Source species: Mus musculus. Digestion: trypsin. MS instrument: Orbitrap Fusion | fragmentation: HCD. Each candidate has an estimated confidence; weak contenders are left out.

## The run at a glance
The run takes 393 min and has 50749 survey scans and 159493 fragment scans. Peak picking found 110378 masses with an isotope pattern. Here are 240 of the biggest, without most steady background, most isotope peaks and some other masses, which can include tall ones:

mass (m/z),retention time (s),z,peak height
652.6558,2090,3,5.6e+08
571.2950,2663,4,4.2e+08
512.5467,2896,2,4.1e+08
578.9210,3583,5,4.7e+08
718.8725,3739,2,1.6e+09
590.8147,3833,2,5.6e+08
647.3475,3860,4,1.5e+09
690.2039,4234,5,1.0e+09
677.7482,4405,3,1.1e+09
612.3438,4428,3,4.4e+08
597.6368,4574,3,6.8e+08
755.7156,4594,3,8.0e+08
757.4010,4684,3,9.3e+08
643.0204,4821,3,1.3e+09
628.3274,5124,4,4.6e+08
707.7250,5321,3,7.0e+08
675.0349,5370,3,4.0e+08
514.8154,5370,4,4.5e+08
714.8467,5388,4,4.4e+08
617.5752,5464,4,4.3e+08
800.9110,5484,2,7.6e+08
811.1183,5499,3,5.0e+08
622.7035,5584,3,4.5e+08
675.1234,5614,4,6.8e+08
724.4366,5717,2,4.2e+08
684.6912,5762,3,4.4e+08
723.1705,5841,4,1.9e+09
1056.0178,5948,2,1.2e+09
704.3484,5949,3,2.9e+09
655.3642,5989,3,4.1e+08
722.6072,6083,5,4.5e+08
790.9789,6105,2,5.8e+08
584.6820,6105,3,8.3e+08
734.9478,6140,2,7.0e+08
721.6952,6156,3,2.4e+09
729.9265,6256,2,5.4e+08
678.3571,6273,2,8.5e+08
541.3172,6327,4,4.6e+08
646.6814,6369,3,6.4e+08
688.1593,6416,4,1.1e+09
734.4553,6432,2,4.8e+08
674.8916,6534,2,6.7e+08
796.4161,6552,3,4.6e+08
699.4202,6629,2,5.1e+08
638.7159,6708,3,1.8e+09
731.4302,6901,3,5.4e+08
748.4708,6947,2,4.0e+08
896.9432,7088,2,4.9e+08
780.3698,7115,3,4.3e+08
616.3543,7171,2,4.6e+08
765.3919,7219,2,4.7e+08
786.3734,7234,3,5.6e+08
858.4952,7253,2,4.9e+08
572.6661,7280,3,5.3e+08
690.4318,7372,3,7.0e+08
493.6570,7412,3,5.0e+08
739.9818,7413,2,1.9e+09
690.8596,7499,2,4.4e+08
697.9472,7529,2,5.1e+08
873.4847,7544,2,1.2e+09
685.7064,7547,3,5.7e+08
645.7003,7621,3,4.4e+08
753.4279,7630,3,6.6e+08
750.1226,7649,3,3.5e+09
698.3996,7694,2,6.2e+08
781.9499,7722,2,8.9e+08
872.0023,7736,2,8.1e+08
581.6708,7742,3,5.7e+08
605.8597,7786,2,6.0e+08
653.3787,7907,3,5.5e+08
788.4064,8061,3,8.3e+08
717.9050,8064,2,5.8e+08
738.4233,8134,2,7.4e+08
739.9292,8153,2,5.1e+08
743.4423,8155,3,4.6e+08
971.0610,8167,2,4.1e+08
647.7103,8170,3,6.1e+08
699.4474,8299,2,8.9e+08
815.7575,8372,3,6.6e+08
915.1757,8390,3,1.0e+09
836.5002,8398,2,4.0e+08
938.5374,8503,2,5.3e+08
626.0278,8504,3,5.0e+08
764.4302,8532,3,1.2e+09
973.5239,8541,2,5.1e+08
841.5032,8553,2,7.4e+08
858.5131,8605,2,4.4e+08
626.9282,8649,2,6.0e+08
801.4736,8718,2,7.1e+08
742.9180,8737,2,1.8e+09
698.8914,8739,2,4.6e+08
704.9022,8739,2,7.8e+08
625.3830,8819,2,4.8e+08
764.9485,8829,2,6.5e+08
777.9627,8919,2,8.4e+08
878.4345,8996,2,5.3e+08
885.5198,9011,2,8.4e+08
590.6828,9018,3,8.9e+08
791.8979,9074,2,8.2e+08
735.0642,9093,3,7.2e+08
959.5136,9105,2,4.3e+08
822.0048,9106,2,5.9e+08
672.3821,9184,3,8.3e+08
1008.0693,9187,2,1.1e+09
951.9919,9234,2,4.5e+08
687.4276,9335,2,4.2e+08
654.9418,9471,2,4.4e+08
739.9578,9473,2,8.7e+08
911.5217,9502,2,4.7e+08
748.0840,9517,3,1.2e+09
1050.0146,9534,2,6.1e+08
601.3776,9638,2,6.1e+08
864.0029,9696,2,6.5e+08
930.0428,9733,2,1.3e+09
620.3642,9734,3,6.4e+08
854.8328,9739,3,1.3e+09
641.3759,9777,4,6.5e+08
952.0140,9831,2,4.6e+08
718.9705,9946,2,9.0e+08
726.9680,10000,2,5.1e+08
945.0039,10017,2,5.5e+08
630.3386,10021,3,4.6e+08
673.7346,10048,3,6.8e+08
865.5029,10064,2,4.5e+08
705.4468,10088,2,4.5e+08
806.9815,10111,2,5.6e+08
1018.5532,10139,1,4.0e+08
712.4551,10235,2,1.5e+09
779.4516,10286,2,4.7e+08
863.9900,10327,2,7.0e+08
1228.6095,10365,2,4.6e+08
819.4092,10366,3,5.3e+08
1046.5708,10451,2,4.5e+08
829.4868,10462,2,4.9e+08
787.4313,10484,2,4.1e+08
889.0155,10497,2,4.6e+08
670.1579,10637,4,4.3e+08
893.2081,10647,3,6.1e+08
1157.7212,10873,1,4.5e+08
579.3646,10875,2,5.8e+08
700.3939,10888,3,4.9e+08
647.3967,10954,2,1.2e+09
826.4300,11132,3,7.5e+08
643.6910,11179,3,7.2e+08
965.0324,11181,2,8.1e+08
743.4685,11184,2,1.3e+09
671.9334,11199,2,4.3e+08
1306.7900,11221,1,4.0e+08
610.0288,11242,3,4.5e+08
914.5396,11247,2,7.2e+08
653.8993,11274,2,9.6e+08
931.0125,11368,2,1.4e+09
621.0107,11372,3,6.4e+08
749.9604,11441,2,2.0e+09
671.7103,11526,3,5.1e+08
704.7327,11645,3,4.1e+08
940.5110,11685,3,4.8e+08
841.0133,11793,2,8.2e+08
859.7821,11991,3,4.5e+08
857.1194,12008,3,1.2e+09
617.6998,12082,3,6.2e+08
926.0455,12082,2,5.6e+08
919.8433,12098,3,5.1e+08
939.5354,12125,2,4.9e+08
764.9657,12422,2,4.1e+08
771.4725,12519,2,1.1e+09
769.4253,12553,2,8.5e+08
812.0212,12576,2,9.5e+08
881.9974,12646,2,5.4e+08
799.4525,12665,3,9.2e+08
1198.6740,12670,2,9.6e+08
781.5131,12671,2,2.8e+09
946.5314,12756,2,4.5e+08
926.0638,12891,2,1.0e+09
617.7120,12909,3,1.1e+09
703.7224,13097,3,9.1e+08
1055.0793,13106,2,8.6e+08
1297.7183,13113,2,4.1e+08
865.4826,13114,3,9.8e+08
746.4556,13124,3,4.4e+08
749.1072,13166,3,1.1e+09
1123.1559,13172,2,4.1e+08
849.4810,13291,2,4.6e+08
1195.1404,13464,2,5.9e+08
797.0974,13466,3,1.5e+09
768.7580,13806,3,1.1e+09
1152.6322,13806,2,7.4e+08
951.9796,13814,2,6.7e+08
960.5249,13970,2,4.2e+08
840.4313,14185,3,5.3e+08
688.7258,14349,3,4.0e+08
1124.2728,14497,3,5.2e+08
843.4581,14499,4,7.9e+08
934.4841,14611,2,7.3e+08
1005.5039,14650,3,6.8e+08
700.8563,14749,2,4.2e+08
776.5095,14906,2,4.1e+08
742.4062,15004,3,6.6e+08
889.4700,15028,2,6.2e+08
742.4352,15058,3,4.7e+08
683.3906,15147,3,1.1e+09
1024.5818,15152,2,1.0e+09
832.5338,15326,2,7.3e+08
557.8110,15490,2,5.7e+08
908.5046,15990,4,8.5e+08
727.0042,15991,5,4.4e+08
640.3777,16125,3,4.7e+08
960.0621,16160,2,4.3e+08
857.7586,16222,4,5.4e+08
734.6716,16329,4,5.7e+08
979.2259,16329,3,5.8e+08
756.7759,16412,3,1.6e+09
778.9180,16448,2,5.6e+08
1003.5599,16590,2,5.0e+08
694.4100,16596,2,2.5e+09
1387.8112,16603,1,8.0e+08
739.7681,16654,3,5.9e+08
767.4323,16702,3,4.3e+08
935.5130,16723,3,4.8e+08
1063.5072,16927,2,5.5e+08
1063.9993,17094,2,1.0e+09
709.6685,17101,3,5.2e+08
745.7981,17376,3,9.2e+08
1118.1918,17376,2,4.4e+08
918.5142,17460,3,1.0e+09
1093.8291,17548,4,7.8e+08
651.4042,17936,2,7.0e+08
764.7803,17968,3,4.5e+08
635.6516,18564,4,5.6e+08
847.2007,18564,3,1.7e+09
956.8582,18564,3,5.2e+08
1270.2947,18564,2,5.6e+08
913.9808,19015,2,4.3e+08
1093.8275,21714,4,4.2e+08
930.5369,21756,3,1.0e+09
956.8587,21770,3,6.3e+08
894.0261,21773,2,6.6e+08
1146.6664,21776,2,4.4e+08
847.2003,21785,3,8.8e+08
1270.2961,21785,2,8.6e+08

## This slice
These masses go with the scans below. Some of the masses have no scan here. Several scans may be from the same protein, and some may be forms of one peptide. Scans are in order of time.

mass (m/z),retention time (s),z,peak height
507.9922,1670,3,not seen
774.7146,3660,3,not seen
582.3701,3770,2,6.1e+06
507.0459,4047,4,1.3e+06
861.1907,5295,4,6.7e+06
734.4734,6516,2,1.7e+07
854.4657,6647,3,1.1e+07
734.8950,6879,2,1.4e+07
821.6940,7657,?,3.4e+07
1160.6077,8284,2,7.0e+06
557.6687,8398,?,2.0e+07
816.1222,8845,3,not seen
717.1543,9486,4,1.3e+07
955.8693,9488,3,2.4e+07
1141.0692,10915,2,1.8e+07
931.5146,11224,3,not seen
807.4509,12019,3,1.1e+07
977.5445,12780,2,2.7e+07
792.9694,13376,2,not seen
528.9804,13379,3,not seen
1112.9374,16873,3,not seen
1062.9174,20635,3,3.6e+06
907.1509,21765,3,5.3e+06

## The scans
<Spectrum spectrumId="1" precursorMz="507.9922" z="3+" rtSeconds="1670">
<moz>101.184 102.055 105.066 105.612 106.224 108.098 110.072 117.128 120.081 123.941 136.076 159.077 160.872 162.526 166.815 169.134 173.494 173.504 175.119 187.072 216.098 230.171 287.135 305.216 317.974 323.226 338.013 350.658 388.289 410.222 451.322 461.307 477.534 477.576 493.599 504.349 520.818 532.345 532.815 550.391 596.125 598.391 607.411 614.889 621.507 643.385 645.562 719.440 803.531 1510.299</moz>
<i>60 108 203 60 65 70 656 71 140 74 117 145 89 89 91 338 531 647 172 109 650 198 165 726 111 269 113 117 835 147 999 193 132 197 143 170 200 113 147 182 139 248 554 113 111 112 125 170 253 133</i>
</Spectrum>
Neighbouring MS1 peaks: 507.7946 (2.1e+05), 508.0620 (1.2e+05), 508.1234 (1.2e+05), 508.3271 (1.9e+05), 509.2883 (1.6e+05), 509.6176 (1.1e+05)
Matches:
1. SQAK(tmtpro)PVGVK(tmtpro) (secure, 99%)
Matched peaks: {"y(1)": 451.322, "y(2)": 550.391, "y(3)": 607.411, "y(5)": 803.531, "b(2)": 216.098, "b(3)": 287.135, "b(4)": 719.440, "tag ion": 305.216}

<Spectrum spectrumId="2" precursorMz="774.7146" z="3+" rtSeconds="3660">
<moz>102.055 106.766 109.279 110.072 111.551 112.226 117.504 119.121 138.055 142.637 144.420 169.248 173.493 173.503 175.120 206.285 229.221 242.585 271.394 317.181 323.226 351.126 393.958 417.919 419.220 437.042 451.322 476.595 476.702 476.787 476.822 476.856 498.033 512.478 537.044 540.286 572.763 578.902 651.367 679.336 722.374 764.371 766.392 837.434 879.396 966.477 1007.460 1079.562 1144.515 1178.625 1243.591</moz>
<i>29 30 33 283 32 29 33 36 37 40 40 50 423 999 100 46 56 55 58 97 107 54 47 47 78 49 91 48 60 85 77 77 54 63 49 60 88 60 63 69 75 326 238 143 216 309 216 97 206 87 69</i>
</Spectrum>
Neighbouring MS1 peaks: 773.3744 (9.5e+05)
Matches:
1. (tmtpro)-SSTADAELVHQN(deam)GQEFQR (secure, 98%)
Matched peaks: {"y(1)": 175.120, "y(6)": 764.371, "y(7)": 879.396, "y(8)": 1007.460, "y(9)": 1144.515, "y(9) 2+": 572.763, "y(10)": 1243.591, "b(4)": 651.367, "b(5)": 766.392, "b(6)": 837.434, "b(7)": 966.477, "b(8)": 1079.562, "b(9)": 1178.625, "b(11) 2+": 722.374, "Imm-E": 102.055, "Imm-H": 110.072}

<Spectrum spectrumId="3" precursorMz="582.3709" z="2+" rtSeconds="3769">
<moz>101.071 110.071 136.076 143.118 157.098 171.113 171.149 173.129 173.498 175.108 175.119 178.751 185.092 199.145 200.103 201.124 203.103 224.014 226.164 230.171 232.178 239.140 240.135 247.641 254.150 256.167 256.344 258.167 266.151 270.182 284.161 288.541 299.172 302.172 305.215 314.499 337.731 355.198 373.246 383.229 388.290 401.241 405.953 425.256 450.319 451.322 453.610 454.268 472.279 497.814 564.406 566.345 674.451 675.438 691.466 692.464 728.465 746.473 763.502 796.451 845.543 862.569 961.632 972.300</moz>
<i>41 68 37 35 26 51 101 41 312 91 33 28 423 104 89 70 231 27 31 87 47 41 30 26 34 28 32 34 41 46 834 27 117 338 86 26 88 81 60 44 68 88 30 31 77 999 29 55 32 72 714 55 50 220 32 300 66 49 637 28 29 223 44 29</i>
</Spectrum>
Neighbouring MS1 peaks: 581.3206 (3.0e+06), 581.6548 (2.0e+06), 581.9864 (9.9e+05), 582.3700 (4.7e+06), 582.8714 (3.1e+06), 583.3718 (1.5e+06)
Matches:
1. TTVVAQLK(tmtpro) (secure, 99%)
Matched peaks: {"y(1)": 451.322, "y(2)": 564.406, "y(3)": 692.464, "y(4)": 763.502, "y(5)": 862.569, "y(6)": 961.632, "b(2)": 203.103, "b(3)": 302.172, "b(4)": 401.241, "b(5)": 472.279, "y(3)-H2O": 674.451, "y(3)-NH3": 675.438, "y(4)-NH3": 746.473, "y(5)-NH3": 845.543, "b(2)-H2O": 185.092, "b(3)-H2O": 284.161, "b(4)-H2O": 383.229, "b(5)-H2O": 454.268, "a(2)": 175.108, "a(4)": 373.246, "internal-VA-CO": 143.118, "internal-VA": 171.113, "internal-VV-CO": 171.149, "internal-TV-CO": 173.129, "internal-VV": 199.145, "internal-AQ": 200.103, "internal-TV": 201.124, "internal-VVA": 270.182, "internal-VAQ": 299.172, "Imm-Q": 101.071, "tag ion": 305.215}

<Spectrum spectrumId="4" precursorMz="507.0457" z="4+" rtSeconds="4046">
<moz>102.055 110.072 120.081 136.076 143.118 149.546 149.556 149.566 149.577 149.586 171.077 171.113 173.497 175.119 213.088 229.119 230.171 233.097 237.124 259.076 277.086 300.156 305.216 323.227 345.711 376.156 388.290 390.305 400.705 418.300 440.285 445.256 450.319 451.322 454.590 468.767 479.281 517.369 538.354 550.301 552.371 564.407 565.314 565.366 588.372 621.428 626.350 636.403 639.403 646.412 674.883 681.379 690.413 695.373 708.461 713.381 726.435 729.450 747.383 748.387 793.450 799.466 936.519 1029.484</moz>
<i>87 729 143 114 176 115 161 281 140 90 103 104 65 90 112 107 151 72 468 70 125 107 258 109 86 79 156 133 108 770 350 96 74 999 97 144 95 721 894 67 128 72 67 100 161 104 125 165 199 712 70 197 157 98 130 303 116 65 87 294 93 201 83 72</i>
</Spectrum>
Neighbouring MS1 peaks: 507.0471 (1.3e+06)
Matches: none found

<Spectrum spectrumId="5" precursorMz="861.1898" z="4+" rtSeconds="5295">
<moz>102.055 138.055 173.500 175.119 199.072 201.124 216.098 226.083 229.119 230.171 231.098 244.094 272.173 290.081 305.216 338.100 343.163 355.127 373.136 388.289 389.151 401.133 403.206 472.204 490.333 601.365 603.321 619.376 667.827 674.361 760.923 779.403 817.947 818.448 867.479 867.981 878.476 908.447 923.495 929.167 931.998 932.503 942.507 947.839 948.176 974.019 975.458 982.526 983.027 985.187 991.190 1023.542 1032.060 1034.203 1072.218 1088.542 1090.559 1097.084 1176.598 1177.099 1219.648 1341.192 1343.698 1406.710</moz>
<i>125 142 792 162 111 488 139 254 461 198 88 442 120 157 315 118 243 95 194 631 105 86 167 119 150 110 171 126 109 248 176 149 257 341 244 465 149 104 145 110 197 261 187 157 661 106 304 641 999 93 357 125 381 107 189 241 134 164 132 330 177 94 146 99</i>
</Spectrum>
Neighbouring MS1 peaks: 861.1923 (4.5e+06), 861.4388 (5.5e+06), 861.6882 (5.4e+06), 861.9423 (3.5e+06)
Matches:
1. VENEEGK(tmtpro)C(cam)EVTEVNK(tmtpro)LDGEASINNR (secure, 99%)
Matched peaks: {"y(1)": 175.119, "y(3)": 403.206, "y(5)": 603.321, "y(6)": 674.361, "y(9)": 975.458, "y(10)": 1088.542, "y(11) 2+": 760.923, "y(12) 2+": 817.947, "y(13) 2+": 867.479, "y(14) 2+": 931.998, "y(15) 2+": 982.526, "y(16) 2+": 1032.060, "y(18) 2+": 1176.598, "y(20) 3+": 947.839, "b(2)": 229.119, "b(3)": 343.163, "b(4)": 472.204, "y(14)-NH3 2+": 923.495, "y(15)-NH3 2+": 974.019, "y(16)-NH3 2+": 1023.542, "a(2)": 201.124, "internal-ENE-H2O": 355.127, "internal-ENE": 373.136, "internal-C(cam)EV": 389.151, "internal-EGK(tmtpro)-H2O": 601.365, "internal-EGK(tmtpro)": 619.376, "internal-EGK(tmtpro)C(cam)": 779.403, "Imm-E": 102.055, "tag ion": 305.216, "y(12) 2+ iso1": 818.448, "y(13) 2+ iso1": 867.981, "y(14) 2+ iso1": 932.503, "y(15) 2+ iso1": 983.027, "y(18) 2+ iso1": 1177.099}

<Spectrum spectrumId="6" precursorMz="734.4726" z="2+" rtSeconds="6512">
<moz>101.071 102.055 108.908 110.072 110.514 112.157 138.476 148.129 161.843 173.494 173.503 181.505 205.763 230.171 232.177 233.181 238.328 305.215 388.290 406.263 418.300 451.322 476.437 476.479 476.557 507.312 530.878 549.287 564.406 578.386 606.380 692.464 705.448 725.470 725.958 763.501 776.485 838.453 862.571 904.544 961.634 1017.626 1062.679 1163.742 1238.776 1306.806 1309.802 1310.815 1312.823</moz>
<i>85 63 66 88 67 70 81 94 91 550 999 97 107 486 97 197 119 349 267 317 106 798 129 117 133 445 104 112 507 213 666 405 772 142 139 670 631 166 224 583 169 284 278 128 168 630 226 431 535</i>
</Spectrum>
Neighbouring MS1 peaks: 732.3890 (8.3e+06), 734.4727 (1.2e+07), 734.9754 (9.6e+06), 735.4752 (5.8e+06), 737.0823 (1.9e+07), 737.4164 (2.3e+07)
Compared with scan 3, this peptide measures about 304.20 Da heavier. Recurring here: that scan's y(1), y(2), y(3), y(4), y(5) and y(6). Shifted by that mass: that scan's b(2) to 507.312, b(3) to 606.380, b(4) to 705.448, b(5) to 776.485.
Matches:
1. (tmtpro)-TTVVAQLK(tmtpro) (secure, 99%)
Matched peaks: {"y(1)": 451.322, "y(2)": 564.406, "y(3)": 692.464, "y(4)": 763.501, "y(5)": 862.571, "y(6)": 961.634, "y(7)": 1062.679, "b(1)": 406.263, "b(2)": 507.312, "b(3)": 606.380, "b(4)": 705.448, "b(5)": 776.485, "b(6)": 904.544, "b(7)": 1017.626, "a(3)": 578.386, "precursor-H2O 2+": 725.470, "precursor-NH3 2+": 725.958, "Imm-Q": 101.071, "tag ion": 305.215}

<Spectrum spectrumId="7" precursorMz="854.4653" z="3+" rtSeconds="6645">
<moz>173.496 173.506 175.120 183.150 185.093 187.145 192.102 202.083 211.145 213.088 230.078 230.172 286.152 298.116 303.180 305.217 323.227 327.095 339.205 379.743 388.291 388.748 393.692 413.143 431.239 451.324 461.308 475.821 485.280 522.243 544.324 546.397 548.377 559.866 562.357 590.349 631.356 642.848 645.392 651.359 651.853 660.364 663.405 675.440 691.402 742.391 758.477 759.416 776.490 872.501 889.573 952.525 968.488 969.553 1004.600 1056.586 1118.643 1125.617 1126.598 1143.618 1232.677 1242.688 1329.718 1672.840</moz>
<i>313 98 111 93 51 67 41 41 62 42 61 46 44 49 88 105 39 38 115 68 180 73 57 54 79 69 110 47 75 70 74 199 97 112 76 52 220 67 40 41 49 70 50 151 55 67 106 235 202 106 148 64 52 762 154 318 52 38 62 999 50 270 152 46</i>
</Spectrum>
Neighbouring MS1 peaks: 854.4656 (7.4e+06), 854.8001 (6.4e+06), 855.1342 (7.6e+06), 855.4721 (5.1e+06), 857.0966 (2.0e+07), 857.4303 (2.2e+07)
Matches:
1. LK(tmtpro)ETIDNNSVSSPLQSLQQR (secure, 98%)
Matched peaks: {"y(1)": 175.120, "y(2)": 303.180, "y(3)": 431.239, "y(4)": 544.324, "y(5)": 631.356, "y(6)": 759.416, "y(7)": 872.501, "y(8)": 969.553, "y(8) 2+": 485.280, "y(9)": 1056.586, "y(10)": 1143.618, "y(11)": 1242.688, "y(12)": 1329.718, "y(15)": 1672.840, "b(2)": 546.397, "b(3)": 675.440, "b(4)": 776.490, "b(4) 2+": 388.748, "b(5)": 889.573, "b(6)": 1004.600, "b(7)": 1118.643, "b(9) 2+": 660.364, "y(2)-NH3": 286.152, "y(6)-NH3": 742.391, "y(8)-NH3": 952.525, "y(10)-H2O": 1125.617, "y(10)-NH3": 1126.598, "b(4)-H2O": 758.477, "b(4)-H2O 2+": 379.743, "b(9)-H2O 2+": 651.359, "b(9)-NH3 2+": 651.853, "internal-PL-CO": 183.150, "internal-SP": 185.093, "internal-NS": 202.083, "internal-PL": 211.145, "internal-DN": 230.078, "internal-PLQ": 339.205, "internal-K(tmtpro)E": 562.357, "internal-K(tmtpro)ET-H2O": 645.392, "internal-K(tmtpro)ET": 663.405, "tag ion": 305.217}

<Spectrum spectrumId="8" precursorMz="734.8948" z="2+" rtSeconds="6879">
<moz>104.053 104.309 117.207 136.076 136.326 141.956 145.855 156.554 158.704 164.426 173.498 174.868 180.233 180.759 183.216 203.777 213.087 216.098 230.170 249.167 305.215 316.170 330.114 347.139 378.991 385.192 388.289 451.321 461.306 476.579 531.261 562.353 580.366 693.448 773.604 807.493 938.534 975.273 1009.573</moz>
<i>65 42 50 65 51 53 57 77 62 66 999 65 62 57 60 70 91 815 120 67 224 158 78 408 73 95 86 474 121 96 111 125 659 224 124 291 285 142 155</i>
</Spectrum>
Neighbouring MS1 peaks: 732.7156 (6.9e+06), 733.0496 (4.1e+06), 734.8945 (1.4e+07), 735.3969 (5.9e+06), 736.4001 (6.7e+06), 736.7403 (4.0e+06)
Matches:
1. SQMLAMNIEK(tmtpro) (secure, 99%)
Matched peaks: {"y(1)": 451.321, "y(2)": 580.366, "y(3)": 693.448, "y(4)": 807.493, "y(5)": 938.534, "y(6)": 1009.573, "b(2)": 216.098, "b(3)": 347.139, "b(5)": 531.261, "y(2)-H2O": 562.353, "b(3)-NH3": 330.114, "internal-MLA": 316.170, "Imm-M": 104.053, "tag ion": 305.215}

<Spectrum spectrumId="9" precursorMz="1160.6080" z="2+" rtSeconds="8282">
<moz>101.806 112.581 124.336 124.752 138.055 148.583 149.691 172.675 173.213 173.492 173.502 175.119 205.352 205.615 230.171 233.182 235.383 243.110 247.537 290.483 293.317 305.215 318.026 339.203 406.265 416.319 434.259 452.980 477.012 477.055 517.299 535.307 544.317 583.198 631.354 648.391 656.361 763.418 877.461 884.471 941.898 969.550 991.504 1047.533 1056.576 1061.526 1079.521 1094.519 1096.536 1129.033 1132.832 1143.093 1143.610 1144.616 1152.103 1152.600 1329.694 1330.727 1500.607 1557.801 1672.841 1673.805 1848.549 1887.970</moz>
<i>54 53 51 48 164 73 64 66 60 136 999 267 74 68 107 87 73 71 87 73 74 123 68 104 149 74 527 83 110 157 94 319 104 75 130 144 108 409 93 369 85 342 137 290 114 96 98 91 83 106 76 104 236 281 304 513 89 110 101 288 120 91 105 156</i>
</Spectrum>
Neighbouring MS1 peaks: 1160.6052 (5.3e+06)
Compared with scan 7, the neutral mass is about 241.17 Da lighter. The peaks in common include scan 7's y(1), y(4), y(5), y(8), y(9), y(10) and y(15). Shifted by that mass: scan 7's b(3) to 434.259 (b(1) here), b(4) to 535.307 (b(2) here), b(5) to 648.391 (b(3) here), b(6) to 763.418 (b(4) here), b(7) to 877.461 (b(5) here).
Matches:
1. (tmtpro)-ETIDNNSVSSPLQSLQQR (secure, 99%)
Matched peaks: {"y(1)": 175.119, "y(4)": 544.317, "y(5)": 631.354, "y(8)": 969.550, "y(9)": 1056.576, "y(10)": 1143.610, "y(14)": 1557.801, "y(15)": 1672.841, "b(1)": 434.259, "b(2)": 535.307, "b(3)": 648.391, "b(4)": 763.418, "b(5)": 877.461, "b(6)": 991.504, "y(12)-H2O 2+": 656.361, "b(2)-H2O": 517.299, "a(1)": 406.265, "precursor-NH3 2+": 1152.103, "internal-PLQ": 339.203, "tag ion": 305.215, "y(10) iso1": 1144.616, "precursor-NH3 2+ iso1": 1152.600}

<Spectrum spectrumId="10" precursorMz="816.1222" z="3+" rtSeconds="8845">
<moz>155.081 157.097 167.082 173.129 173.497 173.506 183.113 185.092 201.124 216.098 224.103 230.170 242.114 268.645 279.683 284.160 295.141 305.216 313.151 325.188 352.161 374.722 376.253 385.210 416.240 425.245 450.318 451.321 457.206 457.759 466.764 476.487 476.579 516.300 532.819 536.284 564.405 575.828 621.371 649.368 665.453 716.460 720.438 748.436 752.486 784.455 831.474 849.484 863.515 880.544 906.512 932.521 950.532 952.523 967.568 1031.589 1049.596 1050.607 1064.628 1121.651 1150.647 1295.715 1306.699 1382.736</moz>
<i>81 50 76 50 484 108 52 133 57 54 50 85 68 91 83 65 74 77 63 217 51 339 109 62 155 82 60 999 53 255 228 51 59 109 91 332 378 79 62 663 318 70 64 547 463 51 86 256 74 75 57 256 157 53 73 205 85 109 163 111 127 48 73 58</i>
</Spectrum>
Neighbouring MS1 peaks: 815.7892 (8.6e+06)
Matches: none found
Several fragments fit a peptide of similar m/z: (tmtpro)-AC(cam)LVTTVTSSGPSQSTIK(tmtpro) [z=3] - y(1) 451.321, b(2) 536.284, y(2) 564.405, b(3) 649.368, y(3) 665.453, b(4) 748.436, y(4) 752.486, b(5) 849.484, y(5) 880.544, b(6) 950.532, y(6) 967.568, b(7) 1049.596, y(7) 1064.628, y(8) 1121.651, b(8) 1150.647, y(10) 1295.715

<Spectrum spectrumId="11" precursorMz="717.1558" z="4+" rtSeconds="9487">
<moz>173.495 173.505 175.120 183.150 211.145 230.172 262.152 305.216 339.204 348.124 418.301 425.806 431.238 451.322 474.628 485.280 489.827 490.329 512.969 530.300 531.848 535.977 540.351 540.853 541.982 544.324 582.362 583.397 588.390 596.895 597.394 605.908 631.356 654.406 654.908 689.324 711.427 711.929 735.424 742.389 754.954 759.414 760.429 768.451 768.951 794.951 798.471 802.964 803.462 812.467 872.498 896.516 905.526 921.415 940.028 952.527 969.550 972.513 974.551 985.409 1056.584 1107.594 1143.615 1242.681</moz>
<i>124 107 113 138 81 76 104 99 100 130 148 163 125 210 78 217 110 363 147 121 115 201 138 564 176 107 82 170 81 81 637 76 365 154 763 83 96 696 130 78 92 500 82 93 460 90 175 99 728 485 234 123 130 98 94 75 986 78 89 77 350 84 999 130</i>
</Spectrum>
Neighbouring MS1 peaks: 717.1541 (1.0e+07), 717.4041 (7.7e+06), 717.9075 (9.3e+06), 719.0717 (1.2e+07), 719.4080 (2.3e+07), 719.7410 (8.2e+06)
Compared with scan 7, this peptide measures about 304.22 Da heavier. Shared peaks include that scan's y(5), y(6), y(7), y(8), y(8) 2+, y(9), y(10) and y(11). Moved by the same mass, divided by the ion's charge: that scan's b(4) 2+ to 540.853, b(9) 2+ to 812.467.
Matches:
1. (tmtpro)-LK(tmtpro)ETIDNNSVSSPLQSLQQR (secure, 99%)
Matched peaks: {"y(1)": 175.120, "y(3)": 431.238, "y(4)": 544.324, "y(5)": 631.356, "y(6)": 759.414, "y(7)": 872.498, "y(8)": 969.550, "y(8) 2+": 485.280, "y(9)": 1056.584, "y(10)": 1143.615, "y(11)": 1242.681, "b(1)": 418.301, "b(2) 2+": 425.806, "b(3) 2+": 490.329, "b(4) 2+": 540.853, "b(5) 2+": 597.394, "b(6) 2+": 654.908, "b(7) 2+": 711.929, "b(8) 2+": 768.951, "b(9) 2+": 812.467, "b(11) 2+": 905.526, "y(6)-NH3": 742.389, "y(8)-NH3": 952.527, "b(4)-H2O 2+": 531.848, "b(5)-H2O 2+": 588.390, "b(9)-H2O 2+": 803.462, "b(11)-H2O 2+": 896.516, "b(12)-H2O 2+": 940.028, "internal-PL-CO": 183.150, "internal-PL": 211.145, "internal-PLQ": 339.204, "tag ion": 305.216}

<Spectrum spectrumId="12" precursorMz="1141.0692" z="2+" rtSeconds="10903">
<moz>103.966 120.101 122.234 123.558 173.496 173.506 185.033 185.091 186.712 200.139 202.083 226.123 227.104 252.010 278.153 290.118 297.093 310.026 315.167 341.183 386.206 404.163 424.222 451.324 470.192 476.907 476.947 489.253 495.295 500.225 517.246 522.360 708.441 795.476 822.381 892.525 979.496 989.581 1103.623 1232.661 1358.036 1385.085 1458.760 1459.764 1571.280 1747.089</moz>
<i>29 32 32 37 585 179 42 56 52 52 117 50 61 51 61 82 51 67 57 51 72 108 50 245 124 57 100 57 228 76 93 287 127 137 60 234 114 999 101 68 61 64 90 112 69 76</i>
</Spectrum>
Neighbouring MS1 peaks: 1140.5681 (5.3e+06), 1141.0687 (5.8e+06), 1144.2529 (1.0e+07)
Matches: no peptide assigned

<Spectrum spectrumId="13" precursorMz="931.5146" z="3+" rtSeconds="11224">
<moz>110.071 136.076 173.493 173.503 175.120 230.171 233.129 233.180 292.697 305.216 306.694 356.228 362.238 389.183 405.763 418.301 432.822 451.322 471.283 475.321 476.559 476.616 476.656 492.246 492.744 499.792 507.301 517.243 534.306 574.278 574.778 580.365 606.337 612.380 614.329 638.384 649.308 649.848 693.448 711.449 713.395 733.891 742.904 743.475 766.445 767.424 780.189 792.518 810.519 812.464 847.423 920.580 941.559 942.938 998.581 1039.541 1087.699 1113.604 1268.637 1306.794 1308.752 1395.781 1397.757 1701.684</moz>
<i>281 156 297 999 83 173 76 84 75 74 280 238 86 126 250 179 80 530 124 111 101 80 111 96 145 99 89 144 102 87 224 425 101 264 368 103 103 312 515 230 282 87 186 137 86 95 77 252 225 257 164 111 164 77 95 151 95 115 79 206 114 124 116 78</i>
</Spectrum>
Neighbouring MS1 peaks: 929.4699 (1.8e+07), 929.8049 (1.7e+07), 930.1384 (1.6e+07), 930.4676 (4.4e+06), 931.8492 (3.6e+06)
Matches:
1. (tmtpro)-LGHVVMGN(deam)NAVSPYQQVIEK(tmtpro) (favoured, 75%)
2. (tmtpro)-LGHVVMGNN(deam)AVSPYQQVIEK(tmtpro) (outside chance, 20%)
The peaks do not settle the modification site.
Matched peaks, assuming the first: {"y(1)": 451.322, "y(2)": 580.365, "y(3)": 693.448, "y(4)": 792.518, "y(5)": 920.580, "y(8)": 1308.752, "y(9)": 1395.781, "b(1)": 418.301, "b(2)": 475.321, "b(3)": 612.380, "b(3) 2+": 306.694, "b(4)": 711.449, "b(4) 2+": 356.228, "b(5)": 810.519, "b(5) 2+": 405.763, "b(6)": 941.559, "b(6) 2+": 471.283, "b(7)": 998.581, "b(7) 2+": 499.792, "b(8)": 1113.604, "b(9) 2+": 614.329, "b(10) 2+": 649.848, "b(11)": 1397.757, "b(12) 2+": 742.904, "b(12)-H2O 2+": 733.891, "internal-PYQ": 389.183, "internal-PYQQ": 517.243, "Imm-H": 110.071, "Imm-Y": 136.076, "tag ion": 305.216}

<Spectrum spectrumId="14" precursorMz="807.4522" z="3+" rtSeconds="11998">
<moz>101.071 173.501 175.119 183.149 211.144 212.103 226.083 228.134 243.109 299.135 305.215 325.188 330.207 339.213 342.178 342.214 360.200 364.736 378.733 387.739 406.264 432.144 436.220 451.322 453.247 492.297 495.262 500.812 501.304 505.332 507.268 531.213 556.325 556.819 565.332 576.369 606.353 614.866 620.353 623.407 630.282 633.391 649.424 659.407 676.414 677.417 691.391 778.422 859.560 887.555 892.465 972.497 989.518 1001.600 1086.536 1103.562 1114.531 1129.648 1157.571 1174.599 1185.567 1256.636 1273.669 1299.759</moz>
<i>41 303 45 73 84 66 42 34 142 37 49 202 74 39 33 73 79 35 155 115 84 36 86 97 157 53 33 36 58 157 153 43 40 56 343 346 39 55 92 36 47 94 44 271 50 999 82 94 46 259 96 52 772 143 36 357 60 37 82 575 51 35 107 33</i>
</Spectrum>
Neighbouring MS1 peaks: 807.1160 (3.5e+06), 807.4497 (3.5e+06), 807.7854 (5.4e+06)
Matches:
1. (tmtpro)-GEEVVLTC(cam)QVGGLPEPK(tmtpro) (probable, 90%)
Matched peaks: {"y(1)": 451.322, "y(3)": 677.417, "y(3) 2+": 339.213, "y(4) 2+": 387.739, "y(5)": 887.555, "y(7)": 1001.600, "y(7) 2+": 501.304, "y(9) 2+": 614.866, "y(3)-H2O": 659.407, "y(3)-H2O 2+": 330.207, "y(4)-H2O 2+": 378.733, "y(7)-H2O 2+": 492.297, "y(9)-NH3 2+": 606.353, "internal-GGL": 228.134, "internal-GGLP": 325.188, "internal-QVGG": 342.178, "Imm-Q": 101.071, "tag ion": 305.215}

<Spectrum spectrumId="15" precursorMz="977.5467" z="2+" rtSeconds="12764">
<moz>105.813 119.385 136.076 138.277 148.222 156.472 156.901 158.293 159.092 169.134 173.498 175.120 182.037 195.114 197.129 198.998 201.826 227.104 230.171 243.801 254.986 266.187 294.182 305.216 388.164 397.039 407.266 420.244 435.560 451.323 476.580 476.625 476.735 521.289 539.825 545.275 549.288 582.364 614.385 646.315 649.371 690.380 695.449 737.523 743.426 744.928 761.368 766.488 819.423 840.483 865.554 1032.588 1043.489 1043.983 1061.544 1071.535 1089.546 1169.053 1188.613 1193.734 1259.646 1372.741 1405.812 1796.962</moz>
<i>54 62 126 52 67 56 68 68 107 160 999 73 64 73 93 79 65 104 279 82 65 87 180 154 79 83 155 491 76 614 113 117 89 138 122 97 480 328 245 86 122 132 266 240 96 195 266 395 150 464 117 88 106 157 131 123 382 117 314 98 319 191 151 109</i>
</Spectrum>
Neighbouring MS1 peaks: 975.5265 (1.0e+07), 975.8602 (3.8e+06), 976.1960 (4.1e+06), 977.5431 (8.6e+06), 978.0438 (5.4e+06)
Matches:
1. (tmtpro)-DEPDTNLVALMK(tmtpro) (secure, 99%)
Matched peaks: {"y(1)": 451.323, "y(2)": 582.364, "y(3)": 695.449, "y(4)": 766.488, "y(5)": 865.554, "y(8)": 1193.734, "y(10)": 1405.812, "b(1)": 420.244, "b(2)": 549.288, "b(4)": 761.368, "b(7)": 1089.546, "b(8)": 1188.613, "b(9)": 1259.646, "b(10)": 1372.741, "b(7)-H2O": 1071.535, "a(2)": 521.289, "a(7)": 1061.544, "internal-EP": 227.104, "tag ion": 305.216}

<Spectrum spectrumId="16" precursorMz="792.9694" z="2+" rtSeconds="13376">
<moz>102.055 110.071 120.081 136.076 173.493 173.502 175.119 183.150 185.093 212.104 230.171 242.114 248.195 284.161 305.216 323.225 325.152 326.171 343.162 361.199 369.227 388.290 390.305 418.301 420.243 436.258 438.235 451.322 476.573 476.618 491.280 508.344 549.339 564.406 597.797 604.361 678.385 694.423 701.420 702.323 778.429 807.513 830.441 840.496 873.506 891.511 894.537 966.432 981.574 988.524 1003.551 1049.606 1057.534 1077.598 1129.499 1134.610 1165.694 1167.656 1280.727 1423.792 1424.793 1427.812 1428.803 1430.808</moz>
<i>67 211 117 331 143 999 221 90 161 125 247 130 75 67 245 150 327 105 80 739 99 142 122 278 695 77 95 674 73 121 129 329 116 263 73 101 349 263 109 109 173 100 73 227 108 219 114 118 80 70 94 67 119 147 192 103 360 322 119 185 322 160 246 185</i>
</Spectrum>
Matches:
1. (tmtpro)-N(deam)ALSSLWGK(tmtpro) (secure, 99%)
Matched peaks: {"y(1)": 451.322, "y(2)": 508.344, "y(3)": 694.423, "y(4)": 807.513, "y(5)": 894.537, "y(6)": 981.574, "y(8)": 1165.694, "b(1)": 420.243, "b(2)": 491.280, "b(3)": 604.361, "b(5)": 778.429, "b(6)": 891.511, "b(7)": 1077.598, "b(8)": 1134.610, "b(6)-H2O": 873.506, "a(7)": 1049.606, "tag ion": 305.216}

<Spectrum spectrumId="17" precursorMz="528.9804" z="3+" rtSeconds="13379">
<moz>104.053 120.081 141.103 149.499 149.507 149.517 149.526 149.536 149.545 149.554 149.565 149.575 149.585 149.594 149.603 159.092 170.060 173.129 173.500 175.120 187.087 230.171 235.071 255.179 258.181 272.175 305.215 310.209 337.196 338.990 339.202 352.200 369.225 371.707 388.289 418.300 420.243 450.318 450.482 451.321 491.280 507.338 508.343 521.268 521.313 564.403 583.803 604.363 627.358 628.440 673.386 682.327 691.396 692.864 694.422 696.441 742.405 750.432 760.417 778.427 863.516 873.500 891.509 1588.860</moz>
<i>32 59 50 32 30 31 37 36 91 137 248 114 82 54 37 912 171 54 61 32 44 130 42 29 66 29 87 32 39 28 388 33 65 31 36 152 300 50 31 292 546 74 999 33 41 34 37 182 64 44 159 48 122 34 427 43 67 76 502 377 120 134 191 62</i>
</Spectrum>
Same neutral mass as scan 16, at another charge and at about the same time. Shared peaks include scan 16's b(1), b(2), b(3), b(5), b(6), y(1), y(2) and y(3).
Matches:
1. (tmtpro)-N(deam)ALSSLWGK(tmtpro) (secure, 99%)
Matched peaks: {"y(1)": 451.321, "y(2)": 508.343, "y(3)": 694.422, "b(1)": 420.243, "b(2)": 491.280, "b(3)": 604.363, "b(4)": 691.396, "b(5)": 778.427, "b(6)": 891.509, "y(3)-NH3 2+": 339.202, "b(4)-H2O": 673.386, "b(5)-H2O": 760.417, "b(6)-H2O": 873.500, "a(5)": 750.432, "a(6)": 863.516, "Imm-W": 159.092, "tag ion": 305.215}

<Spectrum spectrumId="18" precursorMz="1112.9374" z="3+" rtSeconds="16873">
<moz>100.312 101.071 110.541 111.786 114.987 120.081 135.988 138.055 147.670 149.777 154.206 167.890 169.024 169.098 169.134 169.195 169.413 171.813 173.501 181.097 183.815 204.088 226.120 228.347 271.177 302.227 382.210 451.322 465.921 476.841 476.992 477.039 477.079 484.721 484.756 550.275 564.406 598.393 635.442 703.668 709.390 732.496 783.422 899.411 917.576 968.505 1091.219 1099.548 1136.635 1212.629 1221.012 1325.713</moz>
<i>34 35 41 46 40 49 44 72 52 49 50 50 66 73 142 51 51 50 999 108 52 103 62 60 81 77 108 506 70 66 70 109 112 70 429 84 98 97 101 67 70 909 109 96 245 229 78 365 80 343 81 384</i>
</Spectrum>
Matches:
1. (tmtpro)-TEFTQGMILPTVNGESVDPVGQPALK(tmtpro) (probable, 90%)
Matched peaks: {"y(1)": 451.322, "y(2)": 564.406, "y(3)": 635.442, "y(4)": 732.496, "y(6)": 917.576, "b(4)": 783.422, "b(6)": 968.505, "b(7)": 1099.548, "b(8)": 1212.629, "b(9)": 1325.713, "internal-PA": 169.098, "internal-QP": 226.120, "internal-PVGQ": 382.210, "Imm-Q": 101.071, "Imm-F": 120.081}

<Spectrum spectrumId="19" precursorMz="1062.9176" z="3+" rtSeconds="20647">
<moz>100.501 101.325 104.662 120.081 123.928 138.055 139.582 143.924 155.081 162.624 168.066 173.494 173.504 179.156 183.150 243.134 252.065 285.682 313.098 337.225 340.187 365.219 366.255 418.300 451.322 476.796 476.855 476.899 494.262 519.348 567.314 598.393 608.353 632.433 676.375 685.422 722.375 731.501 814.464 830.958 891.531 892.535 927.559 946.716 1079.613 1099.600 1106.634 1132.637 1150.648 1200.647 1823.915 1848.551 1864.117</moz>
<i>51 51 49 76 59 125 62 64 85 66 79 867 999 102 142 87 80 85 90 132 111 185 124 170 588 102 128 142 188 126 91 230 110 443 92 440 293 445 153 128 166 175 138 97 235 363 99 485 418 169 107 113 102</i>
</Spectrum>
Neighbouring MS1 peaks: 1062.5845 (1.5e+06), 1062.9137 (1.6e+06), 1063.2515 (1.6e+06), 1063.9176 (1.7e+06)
Matches: no peptide assigned
Several fragments fit a peptide of similar m/z: (tmtpro)-LTLVC(cam)STAPGPLELDLTGDLESFK(tmtpro) [z=3] - y(1) 451.322, b(2) 519.348, y(2) 598.393, b(3) 632.433, y(3) 685.422, b(4) 731.501, y(4) 814.464, b(5) 891.531, b(7) 1079.613, y(7) 1099.600, b(8) 1150.648, y(8) 1200.647

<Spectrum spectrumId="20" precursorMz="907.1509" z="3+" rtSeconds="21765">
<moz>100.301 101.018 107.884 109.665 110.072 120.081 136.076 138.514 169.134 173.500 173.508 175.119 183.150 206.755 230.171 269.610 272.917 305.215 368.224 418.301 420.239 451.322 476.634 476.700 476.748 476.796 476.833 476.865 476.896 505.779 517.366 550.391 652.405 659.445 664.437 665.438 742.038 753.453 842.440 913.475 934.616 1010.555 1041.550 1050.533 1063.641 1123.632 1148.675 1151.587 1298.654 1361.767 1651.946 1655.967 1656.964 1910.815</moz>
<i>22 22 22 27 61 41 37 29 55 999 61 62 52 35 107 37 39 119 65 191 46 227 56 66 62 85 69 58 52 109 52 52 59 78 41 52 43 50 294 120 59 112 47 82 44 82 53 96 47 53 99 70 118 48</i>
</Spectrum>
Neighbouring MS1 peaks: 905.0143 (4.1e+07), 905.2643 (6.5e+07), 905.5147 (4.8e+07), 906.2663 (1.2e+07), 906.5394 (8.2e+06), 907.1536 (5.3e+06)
Matches:
1. (tmtpro)-VFTTQELVQAFTHAPAALEADR (probable, 90%)
Matched peaks: {"y(1)": 175.119, "y(8)": 842.440, "y(9)": 913.475, "y(10)": 1050.533, "y(11)": 1151.587, "y(12)": 1298.654, "b(3)": 652.405, "b(4)": 753.453, "b(6)": 1010.555, "b(7)": 1123.632, "Imm-H": 110.072, "Imm-F": 120.081, "tag ion": 305.215}

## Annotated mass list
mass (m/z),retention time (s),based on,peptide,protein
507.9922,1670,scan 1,SQAK(tmtpro)PVGVK(tmtpro),Ahsa1
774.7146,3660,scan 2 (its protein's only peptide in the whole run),(tmtpro)-SSTADAELVHQN(deam)GQEFQR,Pja2 (rests on one peptide)
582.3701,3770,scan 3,TTVVAQLK(tmtpro),Eif3e
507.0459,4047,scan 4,unlabelled,-
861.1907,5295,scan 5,VENEEGK(tmtpro)C(cam)EVTEVNK(tmtpro)LDGEASINNR,Ahsa1
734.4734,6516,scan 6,(tmtpro)-TTVVAQLK(tmtpro),Eif3e
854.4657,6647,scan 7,LK(tmtpro)ETIDNNSVSSPLQSLQQR,Eif3e
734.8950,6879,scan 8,SQMLAMNIEK(tmtpro),Eif3e
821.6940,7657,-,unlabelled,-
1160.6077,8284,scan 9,(tmtpro)-ETIDNNSVSSPLQSLQQR,Eif3e
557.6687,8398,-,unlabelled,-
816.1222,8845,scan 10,unlabelled,-
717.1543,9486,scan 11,(tmtpro)-LK(tmtpro)ETIDNNSVSSPLQSLQQR,Eif3e
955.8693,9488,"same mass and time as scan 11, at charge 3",(tmtpro)-LK(tmtpro)ETIDNNSVSSPLQSLQQR,Eif3e
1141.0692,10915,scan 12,unlabelled,-
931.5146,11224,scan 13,(tmtpro)-LGHVVMGN(deam)NAVSPYQQVIEK(tmtpro) (site uncertain),Eif3e
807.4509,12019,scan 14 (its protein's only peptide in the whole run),(tmtpro)-GEEVVLTC(cam)QVGGLPEPK(tmtpro),Obsl1 (rests on one peptide)
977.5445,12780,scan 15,(tmtpro)-DEPDTNLVALMK(tmtpro),Ahsa1
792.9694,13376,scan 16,(tmtpro)-N(deam)ALSSLWGK(tmtpro),Eif3e
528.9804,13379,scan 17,(tmtpro)-N(deam)ALSSLWGK(tmtpro),Eif3e
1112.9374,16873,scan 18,(tmtpro)-TEFTQGMILPTVNGESVDPVGQPALK(tmtpro),Ahsa1
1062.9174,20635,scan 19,unlabelled,-
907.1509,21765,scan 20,(tmtpro)-VFTTQELVQAFTHAPAALEADR,Ahsa1

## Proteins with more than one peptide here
- Scans 1, 5, 15, 18 and 20: 5 peptides of Activator of 90 kDa heat shock protein ATPase homolog 1 (Ahsa1, Q8BK64). These scans cover residues 49-73, 126-137, 157-182, 195-203 and 225-246 of its 338 residues.
- Scans 3, 6, 7, 8, 9, 11, 13, 16 and 17: 6 peptides of Eukaryotic translation initiation factor 3 subunit E (Eif3e, P60229). These scans cover residues 75-82, 164-172, 192-211, 388-407 and 415-424 of its 445 residues.